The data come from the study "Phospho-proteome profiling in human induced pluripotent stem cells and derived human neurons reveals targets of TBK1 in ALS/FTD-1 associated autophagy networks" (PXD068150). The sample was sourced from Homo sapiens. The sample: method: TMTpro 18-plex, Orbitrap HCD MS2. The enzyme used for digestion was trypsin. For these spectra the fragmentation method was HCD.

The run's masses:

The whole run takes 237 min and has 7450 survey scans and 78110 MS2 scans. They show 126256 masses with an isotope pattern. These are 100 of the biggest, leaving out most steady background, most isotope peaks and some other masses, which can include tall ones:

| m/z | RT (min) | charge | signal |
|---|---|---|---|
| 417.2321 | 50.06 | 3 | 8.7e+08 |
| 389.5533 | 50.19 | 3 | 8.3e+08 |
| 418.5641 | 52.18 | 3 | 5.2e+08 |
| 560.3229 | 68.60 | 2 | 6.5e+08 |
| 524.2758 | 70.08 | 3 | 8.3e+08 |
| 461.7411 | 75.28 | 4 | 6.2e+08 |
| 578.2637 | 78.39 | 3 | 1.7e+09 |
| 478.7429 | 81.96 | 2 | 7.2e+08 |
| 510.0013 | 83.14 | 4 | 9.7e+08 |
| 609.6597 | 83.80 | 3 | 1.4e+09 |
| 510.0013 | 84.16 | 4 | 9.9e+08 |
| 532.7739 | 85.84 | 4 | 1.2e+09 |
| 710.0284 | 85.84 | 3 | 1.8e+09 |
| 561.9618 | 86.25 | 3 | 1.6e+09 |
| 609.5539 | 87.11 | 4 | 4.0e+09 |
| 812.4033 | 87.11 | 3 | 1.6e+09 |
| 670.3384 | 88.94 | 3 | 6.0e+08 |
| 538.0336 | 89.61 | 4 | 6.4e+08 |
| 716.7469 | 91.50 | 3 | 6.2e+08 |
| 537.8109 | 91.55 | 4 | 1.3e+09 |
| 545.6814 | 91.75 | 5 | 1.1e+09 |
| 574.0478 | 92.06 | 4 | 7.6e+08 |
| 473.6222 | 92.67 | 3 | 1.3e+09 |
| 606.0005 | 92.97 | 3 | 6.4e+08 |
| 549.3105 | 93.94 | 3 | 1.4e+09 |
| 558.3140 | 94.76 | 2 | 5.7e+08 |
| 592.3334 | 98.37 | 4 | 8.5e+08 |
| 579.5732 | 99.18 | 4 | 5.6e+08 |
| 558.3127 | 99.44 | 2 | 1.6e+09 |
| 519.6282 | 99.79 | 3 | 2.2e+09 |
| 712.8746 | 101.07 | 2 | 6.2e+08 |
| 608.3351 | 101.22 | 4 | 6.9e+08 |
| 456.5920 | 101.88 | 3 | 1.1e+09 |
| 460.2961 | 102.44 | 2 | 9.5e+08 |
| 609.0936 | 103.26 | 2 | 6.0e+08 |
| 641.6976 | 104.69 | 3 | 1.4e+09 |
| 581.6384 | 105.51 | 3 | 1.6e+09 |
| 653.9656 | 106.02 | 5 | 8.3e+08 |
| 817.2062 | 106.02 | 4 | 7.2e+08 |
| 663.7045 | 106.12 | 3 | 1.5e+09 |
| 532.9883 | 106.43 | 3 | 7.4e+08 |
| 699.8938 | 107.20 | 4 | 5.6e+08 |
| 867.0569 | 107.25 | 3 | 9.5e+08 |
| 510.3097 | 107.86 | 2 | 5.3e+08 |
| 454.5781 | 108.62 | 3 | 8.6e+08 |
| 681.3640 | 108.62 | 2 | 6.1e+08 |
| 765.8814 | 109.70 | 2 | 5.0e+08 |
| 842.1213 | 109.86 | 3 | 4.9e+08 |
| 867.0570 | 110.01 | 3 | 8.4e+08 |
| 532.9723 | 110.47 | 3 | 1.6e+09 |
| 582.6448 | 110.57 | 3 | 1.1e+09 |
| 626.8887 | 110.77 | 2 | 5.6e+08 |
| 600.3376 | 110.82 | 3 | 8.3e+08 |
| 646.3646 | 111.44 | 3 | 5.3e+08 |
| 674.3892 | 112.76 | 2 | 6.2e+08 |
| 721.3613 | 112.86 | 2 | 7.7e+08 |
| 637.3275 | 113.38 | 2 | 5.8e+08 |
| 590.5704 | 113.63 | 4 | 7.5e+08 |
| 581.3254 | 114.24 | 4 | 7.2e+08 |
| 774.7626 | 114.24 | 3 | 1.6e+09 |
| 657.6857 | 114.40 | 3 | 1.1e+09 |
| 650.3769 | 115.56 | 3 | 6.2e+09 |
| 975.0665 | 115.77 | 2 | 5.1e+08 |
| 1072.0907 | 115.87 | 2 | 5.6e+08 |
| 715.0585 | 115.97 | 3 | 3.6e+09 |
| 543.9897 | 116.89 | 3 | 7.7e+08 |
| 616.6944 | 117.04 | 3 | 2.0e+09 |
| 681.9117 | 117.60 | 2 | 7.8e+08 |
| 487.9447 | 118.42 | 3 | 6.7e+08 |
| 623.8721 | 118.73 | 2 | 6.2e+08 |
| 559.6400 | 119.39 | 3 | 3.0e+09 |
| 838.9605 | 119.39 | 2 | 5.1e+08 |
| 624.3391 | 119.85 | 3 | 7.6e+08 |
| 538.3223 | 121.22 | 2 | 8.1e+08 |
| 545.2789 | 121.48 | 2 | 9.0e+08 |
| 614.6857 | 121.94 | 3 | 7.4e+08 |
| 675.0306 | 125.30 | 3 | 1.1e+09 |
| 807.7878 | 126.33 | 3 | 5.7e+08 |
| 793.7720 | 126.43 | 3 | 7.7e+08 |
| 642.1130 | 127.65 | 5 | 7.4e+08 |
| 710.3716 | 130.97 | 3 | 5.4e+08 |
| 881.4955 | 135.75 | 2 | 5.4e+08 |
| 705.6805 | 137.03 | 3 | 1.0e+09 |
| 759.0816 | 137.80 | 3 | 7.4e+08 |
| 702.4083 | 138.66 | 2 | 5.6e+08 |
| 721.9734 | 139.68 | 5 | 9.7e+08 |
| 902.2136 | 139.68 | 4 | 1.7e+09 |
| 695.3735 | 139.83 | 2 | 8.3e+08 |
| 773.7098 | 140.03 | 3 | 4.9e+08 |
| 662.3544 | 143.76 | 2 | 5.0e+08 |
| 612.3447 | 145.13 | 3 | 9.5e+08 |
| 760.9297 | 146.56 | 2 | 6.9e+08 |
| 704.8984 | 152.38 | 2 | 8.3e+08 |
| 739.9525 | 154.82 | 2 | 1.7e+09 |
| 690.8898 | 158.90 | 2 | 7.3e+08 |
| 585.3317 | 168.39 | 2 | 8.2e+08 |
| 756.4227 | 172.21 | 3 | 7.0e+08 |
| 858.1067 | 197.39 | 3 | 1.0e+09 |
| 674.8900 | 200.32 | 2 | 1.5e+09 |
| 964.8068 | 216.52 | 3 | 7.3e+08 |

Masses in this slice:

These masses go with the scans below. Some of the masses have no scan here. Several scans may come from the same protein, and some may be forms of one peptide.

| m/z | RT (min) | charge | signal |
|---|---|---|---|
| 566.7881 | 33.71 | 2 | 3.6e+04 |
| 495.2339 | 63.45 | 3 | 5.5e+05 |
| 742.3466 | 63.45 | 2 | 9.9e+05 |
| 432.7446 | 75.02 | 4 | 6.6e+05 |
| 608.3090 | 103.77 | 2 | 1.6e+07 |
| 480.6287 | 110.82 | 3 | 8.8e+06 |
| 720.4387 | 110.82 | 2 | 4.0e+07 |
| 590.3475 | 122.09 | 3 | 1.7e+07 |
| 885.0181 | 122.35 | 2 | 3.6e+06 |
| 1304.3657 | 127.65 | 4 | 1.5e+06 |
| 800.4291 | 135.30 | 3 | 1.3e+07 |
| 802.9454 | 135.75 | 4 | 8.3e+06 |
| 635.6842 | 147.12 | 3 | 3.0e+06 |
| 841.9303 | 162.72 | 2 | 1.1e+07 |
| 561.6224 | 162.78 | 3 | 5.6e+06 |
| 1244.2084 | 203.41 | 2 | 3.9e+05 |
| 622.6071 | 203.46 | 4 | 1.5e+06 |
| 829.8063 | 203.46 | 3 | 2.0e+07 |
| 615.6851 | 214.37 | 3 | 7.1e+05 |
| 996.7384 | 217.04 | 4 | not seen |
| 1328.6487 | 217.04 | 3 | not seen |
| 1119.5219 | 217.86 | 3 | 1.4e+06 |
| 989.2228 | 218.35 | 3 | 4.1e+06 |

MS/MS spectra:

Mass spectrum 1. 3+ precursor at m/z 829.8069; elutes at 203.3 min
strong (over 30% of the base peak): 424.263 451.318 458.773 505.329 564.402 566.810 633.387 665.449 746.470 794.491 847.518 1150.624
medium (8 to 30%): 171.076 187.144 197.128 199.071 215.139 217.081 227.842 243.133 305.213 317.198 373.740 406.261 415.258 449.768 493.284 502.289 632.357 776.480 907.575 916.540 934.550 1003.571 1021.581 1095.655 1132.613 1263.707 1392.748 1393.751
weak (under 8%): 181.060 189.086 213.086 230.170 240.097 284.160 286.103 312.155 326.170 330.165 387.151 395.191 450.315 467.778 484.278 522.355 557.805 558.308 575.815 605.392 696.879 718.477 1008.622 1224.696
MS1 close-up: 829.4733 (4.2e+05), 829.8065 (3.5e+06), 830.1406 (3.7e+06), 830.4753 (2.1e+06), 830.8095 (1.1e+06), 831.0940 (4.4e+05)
Leading candidate: (+304.21)-TVQLTSSELESTLETLK(+304.21)
ID confidence: 99%
From: Leucine-rich PPR motif-containing protein, mitochondrial (LRPPRC, P42704)
Marked peaks: 451.318: y1 | 564.402: y2 | 665.449: y3 | 794.491: y4 | 907.575: y5 | 1008.622: y6 | 1095.655: y7 | 1224.696: y8 | 406.261: b1 | 505.329: b2 | 633.387: b3 | 746.470: b4 | 847.518: b5 | 934.550: b6 | 1021.581: b7 | 1150.624: b8 | 1263.707: b9 | 1392.748: b10 | 776.480: y4-H2O | 916.540: b6-H2O | 1003.571: b7-H2O | 1132.613: b8-H2O | 605.392: a3 | 718.477: a4 | 171.076: int(TS-H2O) | 187.144: int(LT-CO) | 189.086: int(TS) | 197.128: int(LT-H2O) | 199.071: int(SE-H2O) | 215.139: int(LT) | 217.081: int(SE) | 243.133: int(EL) | 312.155: int(SEL-H2O) | 330.165: int(SEL) | 305.213: whole tag | 1393.751: b10 M+1

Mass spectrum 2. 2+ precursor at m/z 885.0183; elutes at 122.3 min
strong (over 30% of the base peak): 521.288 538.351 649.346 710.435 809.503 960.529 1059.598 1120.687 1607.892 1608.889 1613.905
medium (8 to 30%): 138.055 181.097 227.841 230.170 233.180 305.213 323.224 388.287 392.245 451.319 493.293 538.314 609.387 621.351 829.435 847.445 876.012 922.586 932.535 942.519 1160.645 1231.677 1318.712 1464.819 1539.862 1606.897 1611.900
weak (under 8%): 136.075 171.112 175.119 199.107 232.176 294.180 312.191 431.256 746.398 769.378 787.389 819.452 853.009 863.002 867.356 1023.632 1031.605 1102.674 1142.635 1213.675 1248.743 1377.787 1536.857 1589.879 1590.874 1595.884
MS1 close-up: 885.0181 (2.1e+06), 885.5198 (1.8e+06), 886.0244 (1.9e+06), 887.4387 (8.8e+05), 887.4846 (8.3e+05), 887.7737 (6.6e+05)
Leading candidate: (+304.21)-SEQPTLVTASK(+304.21)
ID confidence: 99%
From: WD repeat-containing protein 75 (WDR75, Q8IWA0)
Marked peaks: 451.319: y1 | 538.351: y2 | 609.387: y3 | 710.435: y4 | 809.503: y5 | 922.586: y6 | 1023.632: y7 | 1120.687: y8 | 1248.743: y9 | 1377.787: y10 | 392.245: b1 | 521.288: b2 | 649.346: b3 | 746.398: b4 | 847.445: b5 | 960.529: b6 | 1059.598: b7 | 1160.645: b8 | 1231.677: b9 | 1318.712: b10 | 1102.674: y8-H2O | 829.435: b5-H2O | 942.519: b6-H2O | 1142.635: b8-H2O | 1213.675: b9-H2O | 493.293: a2 | 621.351: a3 | 819.452: a5 | 932.535: a6 | 1031.605: a7 | 876.012: prec-H2O(2+) | 171.112: int(PT-CO) | 181.097: int(PT-H2O) | 199.107: int(PT) | 294.180: int(PTL-H2O) | 312.191: int(PTL) | 305.213: whole tag

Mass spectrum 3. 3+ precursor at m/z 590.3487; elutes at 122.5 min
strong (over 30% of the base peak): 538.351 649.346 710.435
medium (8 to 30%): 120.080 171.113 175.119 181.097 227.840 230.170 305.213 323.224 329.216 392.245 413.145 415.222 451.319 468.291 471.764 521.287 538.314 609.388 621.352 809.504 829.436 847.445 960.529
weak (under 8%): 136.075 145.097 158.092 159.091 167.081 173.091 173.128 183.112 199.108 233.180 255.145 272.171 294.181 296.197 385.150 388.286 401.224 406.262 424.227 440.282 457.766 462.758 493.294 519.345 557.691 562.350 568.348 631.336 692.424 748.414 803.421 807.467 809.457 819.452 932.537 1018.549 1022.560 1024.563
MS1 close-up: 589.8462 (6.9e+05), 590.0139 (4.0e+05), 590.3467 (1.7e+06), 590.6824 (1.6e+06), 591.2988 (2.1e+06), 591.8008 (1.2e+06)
Same neutral mass as scan 2, at another charge and at about the same time. Recurring here: scan 2's b3, b5, b6, y1, y2, y3, y4 and y5.
Leading candidate: (+304.21)-SEQPTLVTASK(+304.21)
ID confidence: 99%
From: WD repeat-containing protein 75 (WDR75, Q8IWA0)
Marked peaks: 451.319: y1 | 538.351: y2 | 609.388: y3 | 710.435: y4 | 809.504: y5 | 392.245: b1 | 521.287: b2 | 649.346: b3 | 847.445: b5 | 960.529: b6 | 692.424: y4-H2O | 631.336: b3-H2O | 829.436: b5-H2O | 493.294: a2 | 621.352: a3 | 819.452: a5 | 932.537: a6 | 145.097: int(TA-CO) | 171.113: int(PT-CO) | 173.091: int(TA) | 181.097: int(PT-H2O) | 199.108: int(PT) | 305.213: whole tag

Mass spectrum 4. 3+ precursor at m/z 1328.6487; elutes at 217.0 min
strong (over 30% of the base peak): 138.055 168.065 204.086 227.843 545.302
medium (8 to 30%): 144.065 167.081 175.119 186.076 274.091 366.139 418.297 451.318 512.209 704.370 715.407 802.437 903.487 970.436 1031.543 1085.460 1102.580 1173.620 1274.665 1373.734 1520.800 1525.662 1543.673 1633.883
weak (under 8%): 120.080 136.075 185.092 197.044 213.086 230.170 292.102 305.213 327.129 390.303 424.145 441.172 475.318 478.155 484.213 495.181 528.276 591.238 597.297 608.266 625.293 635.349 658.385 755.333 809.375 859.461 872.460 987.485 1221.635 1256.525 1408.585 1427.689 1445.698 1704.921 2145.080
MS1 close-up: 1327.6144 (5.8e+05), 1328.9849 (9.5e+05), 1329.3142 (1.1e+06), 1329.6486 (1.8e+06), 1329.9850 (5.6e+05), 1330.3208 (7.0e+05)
Leading candidate: (+304.21)-LGC(+57.02)S(+79.97)PANGNSTVPSLPDNNALFVTAAQTSGLPSSVR
ID confidence: 98%
From: Diphosphoinositol polyphosphate phosphohydrolase 2 (NUDT4, Q9NZJ9) (or a close relative)
Marked peaks: 175.119: y1 | 545.302: y5 | 658.385: y6 | 715.407: y7 | 802.437: y8 | 903.487: y9 | 1031.543: y10 | 1102.580: y11 | 1173.620: y12 | 1274.665: y13 | 1373.734: y14 | 1520.800: y15 | 1633.883: y16 | 1704.921: y17 | 2145.080: y21 | 1221.635: y24(2+) | 418.297: b1 | 475.318: b2 | 635.349: b3 | 970.436: b6 | 528.276: y5-NH3 | 704.370: b4-H3PO4 | 872.460: b6-H3PO4 | 1525.662: b12-NH3 | 390.303: a1 | 167.081: int(PS-H2O) | 185.092: int(PS) | 213.086: int(PD) | 327.129: int(PDN) | 441.172: int(PDNN) | 512.209: int(PDNNA) | 625.293: int(PDNNAL) | 120.080: imm F | 305.213: whole tag

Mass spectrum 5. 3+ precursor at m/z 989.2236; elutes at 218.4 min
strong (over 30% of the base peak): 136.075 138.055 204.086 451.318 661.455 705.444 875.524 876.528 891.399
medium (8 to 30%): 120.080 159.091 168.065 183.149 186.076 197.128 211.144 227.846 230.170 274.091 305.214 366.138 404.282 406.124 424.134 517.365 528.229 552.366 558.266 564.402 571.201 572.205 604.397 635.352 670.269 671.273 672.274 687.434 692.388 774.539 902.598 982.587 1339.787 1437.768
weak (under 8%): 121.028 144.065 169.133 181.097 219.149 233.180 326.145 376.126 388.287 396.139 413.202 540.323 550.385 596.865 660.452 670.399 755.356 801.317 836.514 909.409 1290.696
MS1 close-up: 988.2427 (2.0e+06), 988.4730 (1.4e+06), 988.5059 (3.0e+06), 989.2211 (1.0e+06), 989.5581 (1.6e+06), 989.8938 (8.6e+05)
Leading candidate: (+304.21)-VISTPPT(+79.97)PIFPISDDVGAIPIK(+304.21)
ID confidence: 98%
From: Receptor-type tyrosine-protein phosphatase zeta (PTPRZ1, P23471)
Marked peaks: 451.318: y1 | 564.402: y2 | 661.455: y3 | 774.539: y4 | 902.598: y6 | 404.282: b1 | 517.365: b2 | 604.397: b3 | 705.444: b4 | 1290.696: b9 | 1437.768: b10 | 687.434: b4-H2O | 982.587: b7-H3PO4 | 1339.787: b10-H3PO4 | 376.126: int(PPT(+79.97)) | 413.202: int(PISD) | 528.229: int(PISDD) | 120.080: imm F | 305.214: whole tag

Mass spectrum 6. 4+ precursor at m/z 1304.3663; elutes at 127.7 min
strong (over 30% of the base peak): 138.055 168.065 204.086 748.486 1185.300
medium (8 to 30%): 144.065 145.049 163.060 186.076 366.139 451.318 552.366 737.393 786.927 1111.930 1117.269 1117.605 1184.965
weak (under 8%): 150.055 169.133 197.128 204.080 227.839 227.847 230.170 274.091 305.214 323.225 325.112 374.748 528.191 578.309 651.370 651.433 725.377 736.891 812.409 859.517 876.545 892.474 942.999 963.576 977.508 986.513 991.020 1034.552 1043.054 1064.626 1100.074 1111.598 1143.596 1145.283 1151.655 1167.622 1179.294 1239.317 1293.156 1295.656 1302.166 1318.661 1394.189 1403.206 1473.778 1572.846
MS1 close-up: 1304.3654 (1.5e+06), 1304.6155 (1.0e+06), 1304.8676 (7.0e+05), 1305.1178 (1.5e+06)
Leading candidate: (+304.21)-GSEFSGK(+304.21)GDVPNTSLNSTSQPVTK(+304.21), glycosylated (about 1865 Da of glycan, composition uncertain)
ID confidence: 90%
From: Receptor-type tyrosine-protein phosphatase zeta (PTPRZ1, P23471)
Marked peaks: 451.318: y1 | 552.366: y2 | 651.433: y3 | 748.486: y4 | 374.748: y4(2+) | 876.545: y5 | 963.576: y6 | 1064.626: y7 | 1151.655: y8 | 578.309: b3 | 725.377: b4 | 812.409: b5 | 651.370: b7(2+) | 1473.778: b9 | 737.393: b9(2+) | 1572.846: b10 | 786.927: b10(2+) | 892.474: b12(2+) | 942.999: b13(2+) | 986.513: b14(2+) | 1043.054: b15(2+) | 1100.074: b16(2+) | 1143.596: b17(2+) | 859.517: y5-NH3 | 977.508: b14-H2O(2+) | 1034.552: b15-NH3(2+) | 1293.156: b20-NH3(2+) | 138.055: oxonium HexNAc fragment | 144.065: oxonium HexNAc fragment | 168.065: oxonium HexNAc-2H2O | 186.076: oxonium HexNAc-H2O | 204.086: oxonium HexNAc | 366.139: oxonium HexHexNAc | 528.191: oxonium Hex2HexNAc | 1117.269: Y0(3+) | 1184.965: Y1(3+) | 169.133: int(VP-CO) | 197.128: int(VP) | 305.214: whole tag | 1117.605: Y0(3+) M+1 | 1185.300: Y1(3+) M+1

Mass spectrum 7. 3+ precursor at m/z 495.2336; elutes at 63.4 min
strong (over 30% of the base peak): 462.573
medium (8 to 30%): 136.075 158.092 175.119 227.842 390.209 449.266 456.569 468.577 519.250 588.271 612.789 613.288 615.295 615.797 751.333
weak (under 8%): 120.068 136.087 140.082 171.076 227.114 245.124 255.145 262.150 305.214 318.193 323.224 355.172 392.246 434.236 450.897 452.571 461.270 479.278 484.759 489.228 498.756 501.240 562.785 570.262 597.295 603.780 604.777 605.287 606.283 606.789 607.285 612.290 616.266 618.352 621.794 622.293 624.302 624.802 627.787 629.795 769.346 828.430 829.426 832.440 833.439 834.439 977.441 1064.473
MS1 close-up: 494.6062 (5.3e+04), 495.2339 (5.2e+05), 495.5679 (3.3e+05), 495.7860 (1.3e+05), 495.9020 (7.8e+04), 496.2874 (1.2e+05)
Leading candidate: (+304.21)-SSRYS(+79.97)EQSR
ID confidence: 98%
From: Pre-mRNA-splicing factor CWC22 homolog (CWC22, Q9HCG8)
Marked peaks: 175.119: y1 | 262.150: y2 | 390.209: y3 | 519.250: y4 | 392.246: b1 | 479.278: b2 | 318.193: b3(2+) | 158.092: y1-NH3 | 245.124: y2-NH3 | 501.240: y4-H2O | 588.271: y5-H3PO4 | 751.333: y6-H3PO4 | 461.270: b2-H2O | 618.352: b3-NH3 | 434.236: b5-H3PO4(2+) | 498.756: b6-H3PO4(2+) | 562.785: b7-H3PO4(2+) | 462.573: prec-H3PO4(3+) | 489.228: prec-H2O(3+) | 136.075: imm Y | 305.214: whole tag

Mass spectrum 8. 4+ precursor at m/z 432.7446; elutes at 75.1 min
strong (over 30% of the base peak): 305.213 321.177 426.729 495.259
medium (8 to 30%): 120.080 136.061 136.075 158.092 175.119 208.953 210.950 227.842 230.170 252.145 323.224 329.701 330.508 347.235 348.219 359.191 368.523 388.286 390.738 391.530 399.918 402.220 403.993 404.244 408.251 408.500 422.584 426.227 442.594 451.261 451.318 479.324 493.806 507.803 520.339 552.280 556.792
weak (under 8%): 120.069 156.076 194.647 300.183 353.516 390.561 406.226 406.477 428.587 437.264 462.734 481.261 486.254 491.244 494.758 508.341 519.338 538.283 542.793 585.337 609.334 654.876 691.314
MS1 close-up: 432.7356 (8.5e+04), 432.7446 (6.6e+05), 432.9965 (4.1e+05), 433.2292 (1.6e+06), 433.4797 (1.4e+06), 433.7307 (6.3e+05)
Leading candidate: (+304.21)-FREDEQAPK(+304.21)
ID confidence: 90%
From: Protein CASC3 (CASC3, O15234)
Marked peaks: 451.318: y1 | 426.227: y8(3+) | 426.729: b4(2+) | 491.244: b5(2+) | 552.280: y7-NH3(2+) | 120.080: imm F | 305.213: whole tag

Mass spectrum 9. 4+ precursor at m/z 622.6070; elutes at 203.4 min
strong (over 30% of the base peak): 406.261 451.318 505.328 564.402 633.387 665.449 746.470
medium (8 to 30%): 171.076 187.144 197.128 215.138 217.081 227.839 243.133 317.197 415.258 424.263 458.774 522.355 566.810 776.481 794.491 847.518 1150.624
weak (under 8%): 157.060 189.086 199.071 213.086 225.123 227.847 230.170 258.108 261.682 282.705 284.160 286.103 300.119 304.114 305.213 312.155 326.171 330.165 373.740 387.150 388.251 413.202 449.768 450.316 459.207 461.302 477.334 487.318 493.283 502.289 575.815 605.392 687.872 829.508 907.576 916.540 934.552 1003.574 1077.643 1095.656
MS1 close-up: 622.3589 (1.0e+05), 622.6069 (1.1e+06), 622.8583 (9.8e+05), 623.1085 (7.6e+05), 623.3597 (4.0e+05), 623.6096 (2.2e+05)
Same neutral mass as scan 1, in a different charge state and at about the same time. Shared peaks include scan 1's b6, b8, y1, y2, y3, y4, y5 and y7.
Leading candidate: (+304.21)-TVQLTSSELESTLETLK(+304.21)
ID confidence: 99%
From: Leucine-rich PPR motif-containing protein, mitochondrial (LRPPRC, P42704)
Marked peaks: 451.318: y1 | 564.402: y2 | 282.705: y2(2+) | 665.449: y3 | 794.491: y4 | 907.576: y5 | 1095.656: y7 | 406.261: b1 | 505.328: b2 | 633.387: b3 | 746.470: b4 | 847.518: b5 | 934.552: b6 | 1150.624: b8 | 776.481: y4-H2O | 1077.643: y7-H2O | 487.318: b2-H2O | 829.508: b5-H2O | 916.540: b6-H2O | 1003.574: b7-H2O | 477.334: a2 | 605.392: a3 | 171.076: int(TS-H2O) | 187.144: int(LT-CO) | 189.086: int(TS) | 197.128: int(LT-H2O) | 199.071: int(SE-H2O) | 215.138: int(LT) | 217.081: int(SE) | 225.123: int(EL-H2O) | 243.133: int(EL) | 286.103: int(SSE-H2O) | 304.114: int(SSE) | 312.155: int(SEL-H2O) | 330.165: int(SEL) | 459.207: int(SELE) | 305.213: whole tag

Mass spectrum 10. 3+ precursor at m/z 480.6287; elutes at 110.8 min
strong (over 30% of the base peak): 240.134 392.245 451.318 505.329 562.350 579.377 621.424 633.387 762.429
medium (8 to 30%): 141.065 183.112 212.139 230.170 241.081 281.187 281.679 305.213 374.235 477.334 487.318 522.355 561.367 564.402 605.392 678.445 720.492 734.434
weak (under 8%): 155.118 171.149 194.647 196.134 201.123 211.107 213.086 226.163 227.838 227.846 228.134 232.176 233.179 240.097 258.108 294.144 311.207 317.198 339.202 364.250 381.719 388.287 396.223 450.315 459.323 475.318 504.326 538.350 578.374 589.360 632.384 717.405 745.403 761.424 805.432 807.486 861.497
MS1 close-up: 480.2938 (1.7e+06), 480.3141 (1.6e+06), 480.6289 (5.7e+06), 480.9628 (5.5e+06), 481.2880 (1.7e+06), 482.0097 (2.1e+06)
Leading candidate: (+304.21)-SIQEVQK(+304.21)
ID confidence: 99%
From: Exosome RNA helicase MTR4 (MTREX, P42285)
Marked peaks: 451.318: y1 | 226.163: y1(2+) | 579.377: y2 | 678.445: y3 | 807.486: y4 | 392.245: b1 | 505.329: b2 | 633.387: b3 | 762.429: b4 | 861.497: b5 | 561.367: y2-H2O | 562.350: y2-NH3 | 281.679: y2-NH3(2+) | 487.318: b2-H2O | 745.403: b4-NH3 | 364.250: a1 | 477.334: a2 | 605.392: a3 | 734.434: a4 | 228.134: int(VQ) | 240.097: int(QE-H2O) | 258.108: int(QE) | 305.213: whole tag

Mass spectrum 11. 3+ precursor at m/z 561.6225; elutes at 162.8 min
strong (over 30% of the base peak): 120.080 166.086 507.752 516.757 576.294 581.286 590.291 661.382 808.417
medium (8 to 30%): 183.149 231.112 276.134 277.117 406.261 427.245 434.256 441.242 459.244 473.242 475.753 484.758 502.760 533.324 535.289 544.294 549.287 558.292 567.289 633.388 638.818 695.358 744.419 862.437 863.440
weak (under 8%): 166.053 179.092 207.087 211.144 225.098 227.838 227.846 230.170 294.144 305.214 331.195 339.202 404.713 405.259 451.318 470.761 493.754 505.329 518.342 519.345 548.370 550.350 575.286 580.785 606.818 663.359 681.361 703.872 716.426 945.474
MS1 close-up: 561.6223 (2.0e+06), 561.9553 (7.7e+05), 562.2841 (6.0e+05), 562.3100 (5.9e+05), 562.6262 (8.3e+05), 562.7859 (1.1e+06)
Leading candidate: (+304.21)-EVQM(+15.99)HSFPLQF
ID confidence: 99%
From: Leucine-rich PPR motif-containing protein, mitochondrial (LRPPRC, P42704)
Marked peaks: 166.086: y1 | 294.144: y2 | 434.256: b1 | 533.324: b2 | 661.382: b3 | 808.417: b4 | 945.474: b5 | 473.242: b5(2+) | 516.757: b6(2+) | 590.291: b7(2+) | 638.818: b8(2+) | 695.358: b9(2+) | 276.134: y2-H2O | 277.117: y2-NH3 | 744.419: b4-CH4SO | 507.752: b6-H2O(2+) | 581.286: b7-H2O(2+) | 406.261: a1 | 505.329: a2 | 633.388: a3 | 183.149: int(PL-CO) | 207.087: int(HS-H2O) | 211.144: int(PL) | 225.098: int(HS) | 339.202: int(PLQ) | 120.080: imm F | 305.214: whole tag

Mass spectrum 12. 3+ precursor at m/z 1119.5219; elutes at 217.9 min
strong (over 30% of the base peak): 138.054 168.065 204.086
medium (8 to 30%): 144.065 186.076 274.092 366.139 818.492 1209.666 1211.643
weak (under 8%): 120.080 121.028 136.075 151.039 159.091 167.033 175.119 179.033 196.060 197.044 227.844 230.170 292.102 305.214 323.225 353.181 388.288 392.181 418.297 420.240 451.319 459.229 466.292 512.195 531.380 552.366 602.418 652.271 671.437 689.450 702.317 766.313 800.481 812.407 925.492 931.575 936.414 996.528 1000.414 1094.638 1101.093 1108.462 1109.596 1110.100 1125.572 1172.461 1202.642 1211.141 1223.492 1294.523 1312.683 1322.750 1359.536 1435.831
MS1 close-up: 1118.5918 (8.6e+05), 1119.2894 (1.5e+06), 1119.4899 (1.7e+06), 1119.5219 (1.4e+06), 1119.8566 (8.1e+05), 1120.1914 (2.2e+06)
Leading candidate: (+304.21)-LLASEIYDILQSSNM(+15.99)ADGDSFNEM(+15.99)NSR
ID confidence: 99%
From: Armadillo repeat-containing protein 1 (ARMC1, Q9NVT9)
Marked peaks: 175.119: y1 | 652.271: y5 | 766.313: y6 | 1000.414: y8 | 1172.461: y10 | 418.297: b1 | 531.380: b2 | 602.418: b3 | 689.450: b4 | 818.492: b5 | 931.575: b6 | 1094.638: b7 | 1209.666: b8 | 1322.750: b9 | 1435.831: b10 | 459.229: y4-CH4SO | 702.317: y6-CH4SO | 936.414: y8-CH4SO | 1108.462: y10-CH4SO | 1223.492: y11-CH4SO | 1294.523: y12-CH4SO | 671.437: b4-H2O | 800.481: b5-H2O | 120.080: imm F | 136.075: imm Y | 305.214: whole tag

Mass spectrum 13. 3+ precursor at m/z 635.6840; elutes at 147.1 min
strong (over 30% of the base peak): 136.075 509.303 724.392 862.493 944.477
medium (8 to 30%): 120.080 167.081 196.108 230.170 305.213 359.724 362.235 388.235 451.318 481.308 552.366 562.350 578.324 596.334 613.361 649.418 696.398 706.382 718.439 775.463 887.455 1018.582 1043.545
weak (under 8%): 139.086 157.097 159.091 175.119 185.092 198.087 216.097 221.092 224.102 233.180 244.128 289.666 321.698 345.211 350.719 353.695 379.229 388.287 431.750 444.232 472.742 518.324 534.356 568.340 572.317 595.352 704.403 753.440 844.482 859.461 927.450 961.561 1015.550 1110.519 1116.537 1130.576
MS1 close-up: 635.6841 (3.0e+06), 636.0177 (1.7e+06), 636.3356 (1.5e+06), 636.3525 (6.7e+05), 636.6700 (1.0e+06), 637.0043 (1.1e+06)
Leading candidate: (+304.21)-GFSQYGVSGS(-18.01)PTK(+304.21)
ID confidence: 90%
From: GATOR2 complex protein MIOS (MIOS, Q9NXC5)
Marked peaks: 451.318: y1 | 552.366: y2 | 649.418: y3 | 718.439: y4 | 359.724: y4(2+) | 775.463: y5 | 388.235: y5(2+) | 862.493: y6 | 431.750: y6(2+) | 961.561: y7 | 1018.582: y8 | 362.235: b1 | 509.303: b2 | 596.334: b3 | 724.392: b4 | 887.455: b5 | 944.477: b6 | 1043.545: b7 | 1130.576: b8 | 534.356: y2-H2O | 350.719: y4-H2O(2+) | 379.229: y5-H2O(2+) | 844.482: y6-H2O | 578.324: b3-H2O | 706.382: b4-H2O | 927.450: b6-NH3 | 481.308: a2 | 568.340: a3 | 696.398: a4 | 859.461: a5 | 1015.550: a7 | 139.086: int(S(-18.01)P-CO) | 157.097: int(GV) | 167.081: int(S(-18.01)P) | 198.087: int(SQ-H2O) | 216.097: int(SQ) | 221.092: int(YG) | 224.102: int(GS(-18.01)P) | 244.128: int(GVS) | 120.080: imm F | 136.075: imm Y | 305.213: whole tag

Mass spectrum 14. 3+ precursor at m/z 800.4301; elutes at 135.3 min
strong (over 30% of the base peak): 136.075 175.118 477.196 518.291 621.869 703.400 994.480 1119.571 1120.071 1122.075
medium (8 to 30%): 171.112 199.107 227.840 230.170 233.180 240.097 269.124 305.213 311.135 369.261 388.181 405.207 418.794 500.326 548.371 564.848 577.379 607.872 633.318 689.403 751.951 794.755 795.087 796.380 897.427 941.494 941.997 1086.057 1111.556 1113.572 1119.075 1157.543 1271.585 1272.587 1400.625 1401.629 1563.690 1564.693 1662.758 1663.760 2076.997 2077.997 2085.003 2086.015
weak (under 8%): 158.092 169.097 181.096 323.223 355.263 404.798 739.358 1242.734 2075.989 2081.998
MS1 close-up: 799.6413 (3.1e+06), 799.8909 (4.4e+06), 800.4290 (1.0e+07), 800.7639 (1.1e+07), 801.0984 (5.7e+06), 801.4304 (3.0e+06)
Leading candidate: (+304.21)-K(+304.21)VYENYPTYDLTER
ID confidence: 99%
From: Protein DEK (DEK, P35659)
Marked peaks: 175.118: y1 | 405.207: y3 | 518.291: y4 | 633.318: y5 | 796.380: y6 | 897.427: y7 | 994.480: y8 | 1157.543: y9 | 1271.585: y10 | 1400.625: y11 | 1563.690: y12 | 1662.758: y13 | 369.261: b1(2+) | 418.794: b2(2+) | 500.326: b3(2+) | 564.848: b4(2+) | 1242.734: b5 | 621.869: b5(2+) | 703.400: b6(2+) | 941.494: b10(2+) | 158.092: y1-NH3 | 388.181: y3-NH3 | 794.755: prec-NH3(3+) | 171.112: int(PT-CO) | 181.096: int(PT-H2O) | 199.107: int(PT) | 477.196: int(PTYD) | 136.075: imm Y | 305.213: whole tag | 795.087: prec-NH3(3+) M+1 | 941.997: b10(2+) M+1 | 1272.587: y10 M+1 | 1401.629: y11 M+1 | 1564.693: y12 M+1 | 1663.760: y13 M+1

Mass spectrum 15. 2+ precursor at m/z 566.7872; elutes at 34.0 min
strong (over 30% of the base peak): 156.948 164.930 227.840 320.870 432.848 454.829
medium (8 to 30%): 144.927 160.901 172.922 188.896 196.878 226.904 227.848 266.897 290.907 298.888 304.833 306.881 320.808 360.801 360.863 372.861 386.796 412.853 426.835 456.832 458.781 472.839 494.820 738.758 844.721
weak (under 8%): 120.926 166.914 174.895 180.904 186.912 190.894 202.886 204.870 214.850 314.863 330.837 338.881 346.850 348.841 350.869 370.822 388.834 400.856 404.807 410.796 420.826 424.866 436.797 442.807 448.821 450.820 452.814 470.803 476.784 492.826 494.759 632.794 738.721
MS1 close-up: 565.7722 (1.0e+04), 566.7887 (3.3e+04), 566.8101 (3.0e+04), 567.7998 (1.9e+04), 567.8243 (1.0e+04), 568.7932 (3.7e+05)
Leading candidate: unidentified

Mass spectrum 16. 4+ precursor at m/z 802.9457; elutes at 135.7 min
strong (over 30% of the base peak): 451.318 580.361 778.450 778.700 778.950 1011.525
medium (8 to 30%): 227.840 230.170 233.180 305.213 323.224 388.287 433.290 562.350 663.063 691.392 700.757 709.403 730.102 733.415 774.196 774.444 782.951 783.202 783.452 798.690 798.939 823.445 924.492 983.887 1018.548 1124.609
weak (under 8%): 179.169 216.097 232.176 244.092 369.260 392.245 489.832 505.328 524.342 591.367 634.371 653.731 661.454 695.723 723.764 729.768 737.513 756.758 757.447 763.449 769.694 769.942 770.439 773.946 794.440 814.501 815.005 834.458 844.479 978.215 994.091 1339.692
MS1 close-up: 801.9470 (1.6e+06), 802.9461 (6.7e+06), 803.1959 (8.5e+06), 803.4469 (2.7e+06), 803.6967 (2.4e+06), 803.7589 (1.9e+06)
Leading candidate: (+304.21)-K(+304.21)QLS(+79.97)K(+304.21)YESQLSTNEEK(+304.21)
ID confidence: 95%
From: Zinc transporter ZIP6 (SLC39A6, Q13433)
Marked peaks: 451.318: y1 | 580.361: y2 | 709.403: y3 | 823.445: y4 | 924.492: y5 | 1011.525: y6 | 1124.609: y7 | 1339.692: y9 | 737.513: b1 | 369.260: b1(2+) | 433.290: b2(2+) | 489.832: b3(2+) | 695.723: b9(3+) | 733.415: b10(3+) | 562.350: y2-H2O | 691.392: y3-H2O | 524.342: b4-H3PO4(2+) | 994.091: b9-H3PO4(2+) | 778.450: prec-H3PO4(4+) | 798.690: prec-NH3(4+) | 305.213: whole tag | 778.700: prec-H3PO4(4+) M+1 | 778.950: prec-H3PO4(4+) M+2 | 798.939: prec-NH3(4+) M+1

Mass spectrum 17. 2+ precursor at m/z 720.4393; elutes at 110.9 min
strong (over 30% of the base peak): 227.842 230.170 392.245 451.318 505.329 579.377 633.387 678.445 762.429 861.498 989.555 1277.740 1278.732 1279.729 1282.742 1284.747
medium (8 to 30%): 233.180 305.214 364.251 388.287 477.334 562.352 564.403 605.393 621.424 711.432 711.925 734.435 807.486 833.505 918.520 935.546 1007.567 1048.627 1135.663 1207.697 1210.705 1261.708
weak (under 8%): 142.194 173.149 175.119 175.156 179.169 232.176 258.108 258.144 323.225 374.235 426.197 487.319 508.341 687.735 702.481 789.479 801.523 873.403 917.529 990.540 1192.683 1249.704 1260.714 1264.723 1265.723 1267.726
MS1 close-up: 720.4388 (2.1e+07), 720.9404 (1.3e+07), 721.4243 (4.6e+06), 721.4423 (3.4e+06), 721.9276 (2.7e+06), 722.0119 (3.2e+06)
Same neutral mass as scan 10, at another charge and at about the same time. Shared peaks include scan 10's b2, b3, b4, b5, y1, y2, y3 and y4.
Leading candidate: (+304.21)-SIQEVQK(+304.21)
ID confidence: 99%
From: Exosome RNA helicase MTR4 (MTREX, P42285)
Marked peaks: 451.318: y1 | 579.377: y2 | 678.445: y3 | 807.486: y4 | 935.546: y5 | 1048.627: y6 | 392.245: b1 | 505.329: b2 | 633.387: b3 | 762.429: b4 | 861.498: b5 | 989.555: b6 | 562.352: y2-NH3 | 789.479: y4-H2O | 917.529: y5-H2O | 918.520: y5-NH3 | 487.319: b2-H2O | 364.251: a1 | 477.334: a2 | 605.393: a3 | 734.435: a4 | 833.505: a5 | 711.432: prec-H2O(2+) | 711.925: prec-NH3(2+) | 258.108: int(QE) | 305.214: whole tag

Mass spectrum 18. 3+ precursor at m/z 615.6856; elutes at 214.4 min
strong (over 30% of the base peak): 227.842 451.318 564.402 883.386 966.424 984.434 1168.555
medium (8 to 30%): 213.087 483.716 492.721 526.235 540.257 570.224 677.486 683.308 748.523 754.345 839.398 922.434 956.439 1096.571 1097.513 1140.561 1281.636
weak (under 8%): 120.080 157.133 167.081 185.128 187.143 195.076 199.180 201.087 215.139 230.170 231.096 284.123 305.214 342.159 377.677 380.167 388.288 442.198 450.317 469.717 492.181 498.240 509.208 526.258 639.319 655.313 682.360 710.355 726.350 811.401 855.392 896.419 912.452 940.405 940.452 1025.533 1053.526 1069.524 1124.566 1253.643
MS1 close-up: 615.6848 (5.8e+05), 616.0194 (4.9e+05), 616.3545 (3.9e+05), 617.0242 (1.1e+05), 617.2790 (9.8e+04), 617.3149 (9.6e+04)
Leading candidate: (+304.21)-RNLC(+47.98)EEALLK(+304.21)
ID confidence: 25%
From: Armadillo repeat-containing protein 1 (ARMC1, Q9NVT9), if the peptide is right
Marked peaks: 451.318: y1 | 564.402: y2 | 677.486: y3 | 748.523: y4 | 1097.513: b6 | 1168.555: b7 | 1281.636: b8 | 540.257: b6-H2O(2+) | 1069.524: a6 | 1140.561: a7 | 1253.643: a8 | 305.214: whole tag

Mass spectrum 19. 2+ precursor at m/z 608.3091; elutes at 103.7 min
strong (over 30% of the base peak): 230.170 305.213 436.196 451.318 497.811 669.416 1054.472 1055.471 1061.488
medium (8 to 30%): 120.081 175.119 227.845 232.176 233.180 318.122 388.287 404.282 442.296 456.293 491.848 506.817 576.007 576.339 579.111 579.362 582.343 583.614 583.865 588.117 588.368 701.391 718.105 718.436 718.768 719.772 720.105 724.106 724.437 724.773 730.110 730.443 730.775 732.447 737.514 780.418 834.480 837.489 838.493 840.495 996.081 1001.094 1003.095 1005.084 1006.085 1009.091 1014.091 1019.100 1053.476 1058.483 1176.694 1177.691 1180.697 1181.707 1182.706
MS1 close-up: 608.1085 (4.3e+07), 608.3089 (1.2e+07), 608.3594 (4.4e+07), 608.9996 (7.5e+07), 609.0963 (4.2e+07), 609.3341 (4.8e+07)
Leading candidate: (+304.21)-VFNDTC(+57.02)R
ID confidence: 85%
From: Leucine-rich PPR motif-containing protein, mitochondrial (LRPPRC, P42704)
Marked peaks: 175.119: y1 | 436.196: y3 | 404.282: b1 | 780.418: b4 | 318.122: y2-NH3 | 120.081: imm F | 305.213: whole tag

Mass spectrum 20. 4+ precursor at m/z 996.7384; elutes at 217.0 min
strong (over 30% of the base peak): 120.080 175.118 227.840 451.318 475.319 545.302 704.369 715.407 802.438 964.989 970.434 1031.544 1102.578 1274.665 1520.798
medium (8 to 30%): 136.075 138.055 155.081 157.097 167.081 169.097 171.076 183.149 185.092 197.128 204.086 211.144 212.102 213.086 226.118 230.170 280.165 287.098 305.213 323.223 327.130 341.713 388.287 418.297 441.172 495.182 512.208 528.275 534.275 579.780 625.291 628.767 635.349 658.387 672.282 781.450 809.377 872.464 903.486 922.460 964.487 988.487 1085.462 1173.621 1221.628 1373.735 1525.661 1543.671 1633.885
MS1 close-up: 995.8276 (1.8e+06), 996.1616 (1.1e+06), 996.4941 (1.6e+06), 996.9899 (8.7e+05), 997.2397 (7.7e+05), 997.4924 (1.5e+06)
The same neutral mass as scan 4, at another charge and at about the same time. Recurring here: scan 4's y10, y11, y12, y13, y14, y15, y16 and y24(2+).
Leading candidate: (+304.21)-LGC(+57.02)S(+79.97)PANGNSTVPSLPDNNALFVTAAQTSGLPSSVR
ID confidence: 99%
From: Diphosphoinositol polyphosphate phosphohydrolase 2 (NUDT4, Q9NZJ9) (or a close relative)
Marked peaks: 175.118: y1 | 545.302: y5 | 658.387: y6 | 715.407: y7 | 802.438: y8 | 903.486: y9 | 1031.544: y10 | 1102.578: y11 | 1173.621: y12 | 1274.665: y13 | 1373.735: y14 | 1520.798: y15 | 1633.885: y16 | 1221.628: y24(2+) | 418.297: b1 | 475.319: b2 | 635.349: b3 | 970.434: b6 | 528.275: y5-NH3 | 704.369: b4-H3PO4 | 872.464: b6-H3PO4 | 1525.661: b12-NH3 | 157.097: int(PS-CO) | 167.081: int(PS-H2O) | 169.097: int(PA) | 183.149: int(LP-CO) | 185.092: int(PS) | 197.128: int(VP) | 211.144: int(LP) | 213.086: int(PD) | 327.130: int(PDN) | 441.172: int(PDNN) | 512.208: int(PDNNA) | 625.291: int(PDNNAL) | 120.080: imm F | 305.213: whole tag

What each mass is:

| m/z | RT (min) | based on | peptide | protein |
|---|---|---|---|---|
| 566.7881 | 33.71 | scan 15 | unknown | - |
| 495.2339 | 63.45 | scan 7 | (+304.21)-SSRYS(+79.97)EQSR | CWC22 |
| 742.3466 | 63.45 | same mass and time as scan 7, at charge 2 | (+304.21)-SSRYS(+79.97)EQSR | CWC22 |
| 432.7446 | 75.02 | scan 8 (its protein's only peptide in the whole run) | (+304.21)-FREDEQAPK(+304.21) | CASC3 (rests on one peptide) |
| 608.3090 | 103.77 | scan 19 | (+304.21)-VFNDTC(+57.02)R | LRPPRC |
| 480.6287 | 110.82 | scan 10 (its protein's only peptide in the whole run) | (+304.21)-SIQEVQK(+304.21) | MTREX (rests on one peptide) |
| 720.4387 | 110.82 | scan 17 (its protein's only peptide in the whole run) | (+304.21)-SIQEVQK(+304.21) | MTREX (rests on one peptide) |
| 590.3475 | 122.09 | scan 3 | (+304.21)-SEQPTLVTASK(+304.21) | WDR75 |
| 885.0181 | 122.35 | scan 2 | (+304.21)-SEQPTLVTASK(+304.21) | WDR75 |
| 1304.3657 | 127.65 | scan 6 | (+304.21)-GSEFSGK(+304.21)GDVPNTSLNSTSQPVTK(+304.21), glycosylated (about 1865 Da of glycan, composition uncertain) | PTPRZ1 |
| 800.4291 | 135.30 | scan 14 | (+304.21)-K(+304.21)VYENYPTYDLTER | DEK |
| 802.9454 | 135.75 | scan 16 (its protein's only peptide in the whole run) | (+304.21)-K(+304.21)QLS(+79.97)K(+304.21)YESQLSTNEEK(+304.21) | SLC39A6 (rests on one peptide) |
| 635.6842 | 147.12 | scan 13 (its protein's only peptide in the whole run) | (+304.21)-GFSQYGVSGS(-18.01)PTK(+304.21) | MIOS (rests on one peptide) |
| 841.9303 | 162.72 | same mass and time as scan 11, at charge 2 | (+304.21)-EVQM(+15.99)HSFPLQF | LRPPRC |
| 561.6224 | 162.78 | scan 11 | (+304.21)-EVQM(+15.99)HSFPLQF | LRPPRC |
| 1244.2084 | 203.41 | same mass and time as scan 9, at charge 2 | (+304.21)-TVQLTSSELESTLETLK(+304.21) | LRPPRC |
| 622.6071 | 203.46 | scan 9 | (+304.21)-TVQLTSSELESTLETLK(+304.21) | LRPPRC |
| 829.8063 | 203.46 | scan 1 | (+304.21)-TVQLTSSELESTLETLK(+304.21) | LRPPRC |
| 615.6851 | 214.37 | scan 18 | (+304.21)-RNLC(+47.98)EEALLK(+304.21) (only a guess) | ARMC1, if the peptide is right |
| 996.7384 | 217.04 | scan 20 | (+304.21)-LGC(+57.02)S(+79.97)PANGNSTVPSLPDNNALFVTAAQTSGLPSSVR | NUDT4 (or a close relative) |
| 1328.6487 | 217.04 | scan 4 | (+304.21)-LGC(+57.02)S(+79.97)PANGNSTVPSLPDNNALFVTAAQTSGLPSSVR | NUDT4 (or a close relative) |
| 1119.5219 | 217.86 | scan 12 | (+304.21)-LLASEIYDILQSSNM(+15.99)ADGDSFNEM(+15.99)NSR | ARMC1 |
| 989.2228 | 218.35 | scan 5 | (+304.21)-VISTPPT(+79.97)PIFPISDDVGAIPIK(+304.21) | PTPRZ1 |

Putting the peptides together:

- Scans 1, 9, 11 and 19: 3 peptides of Leucine-rich PPR motif-containing protein, mitochondrial (LRPPRC, P42704). These scans cover residues 108-114, 399-409 and 656-672 of its 1394 residues.
- Scans 5 and 6: 2 peptides of Receptor-type tyrosine-protein phosphatase zeta (PTPRZ1, P23471). These scans cover residues 486-509 and 1681-1702 of its 2315 residues.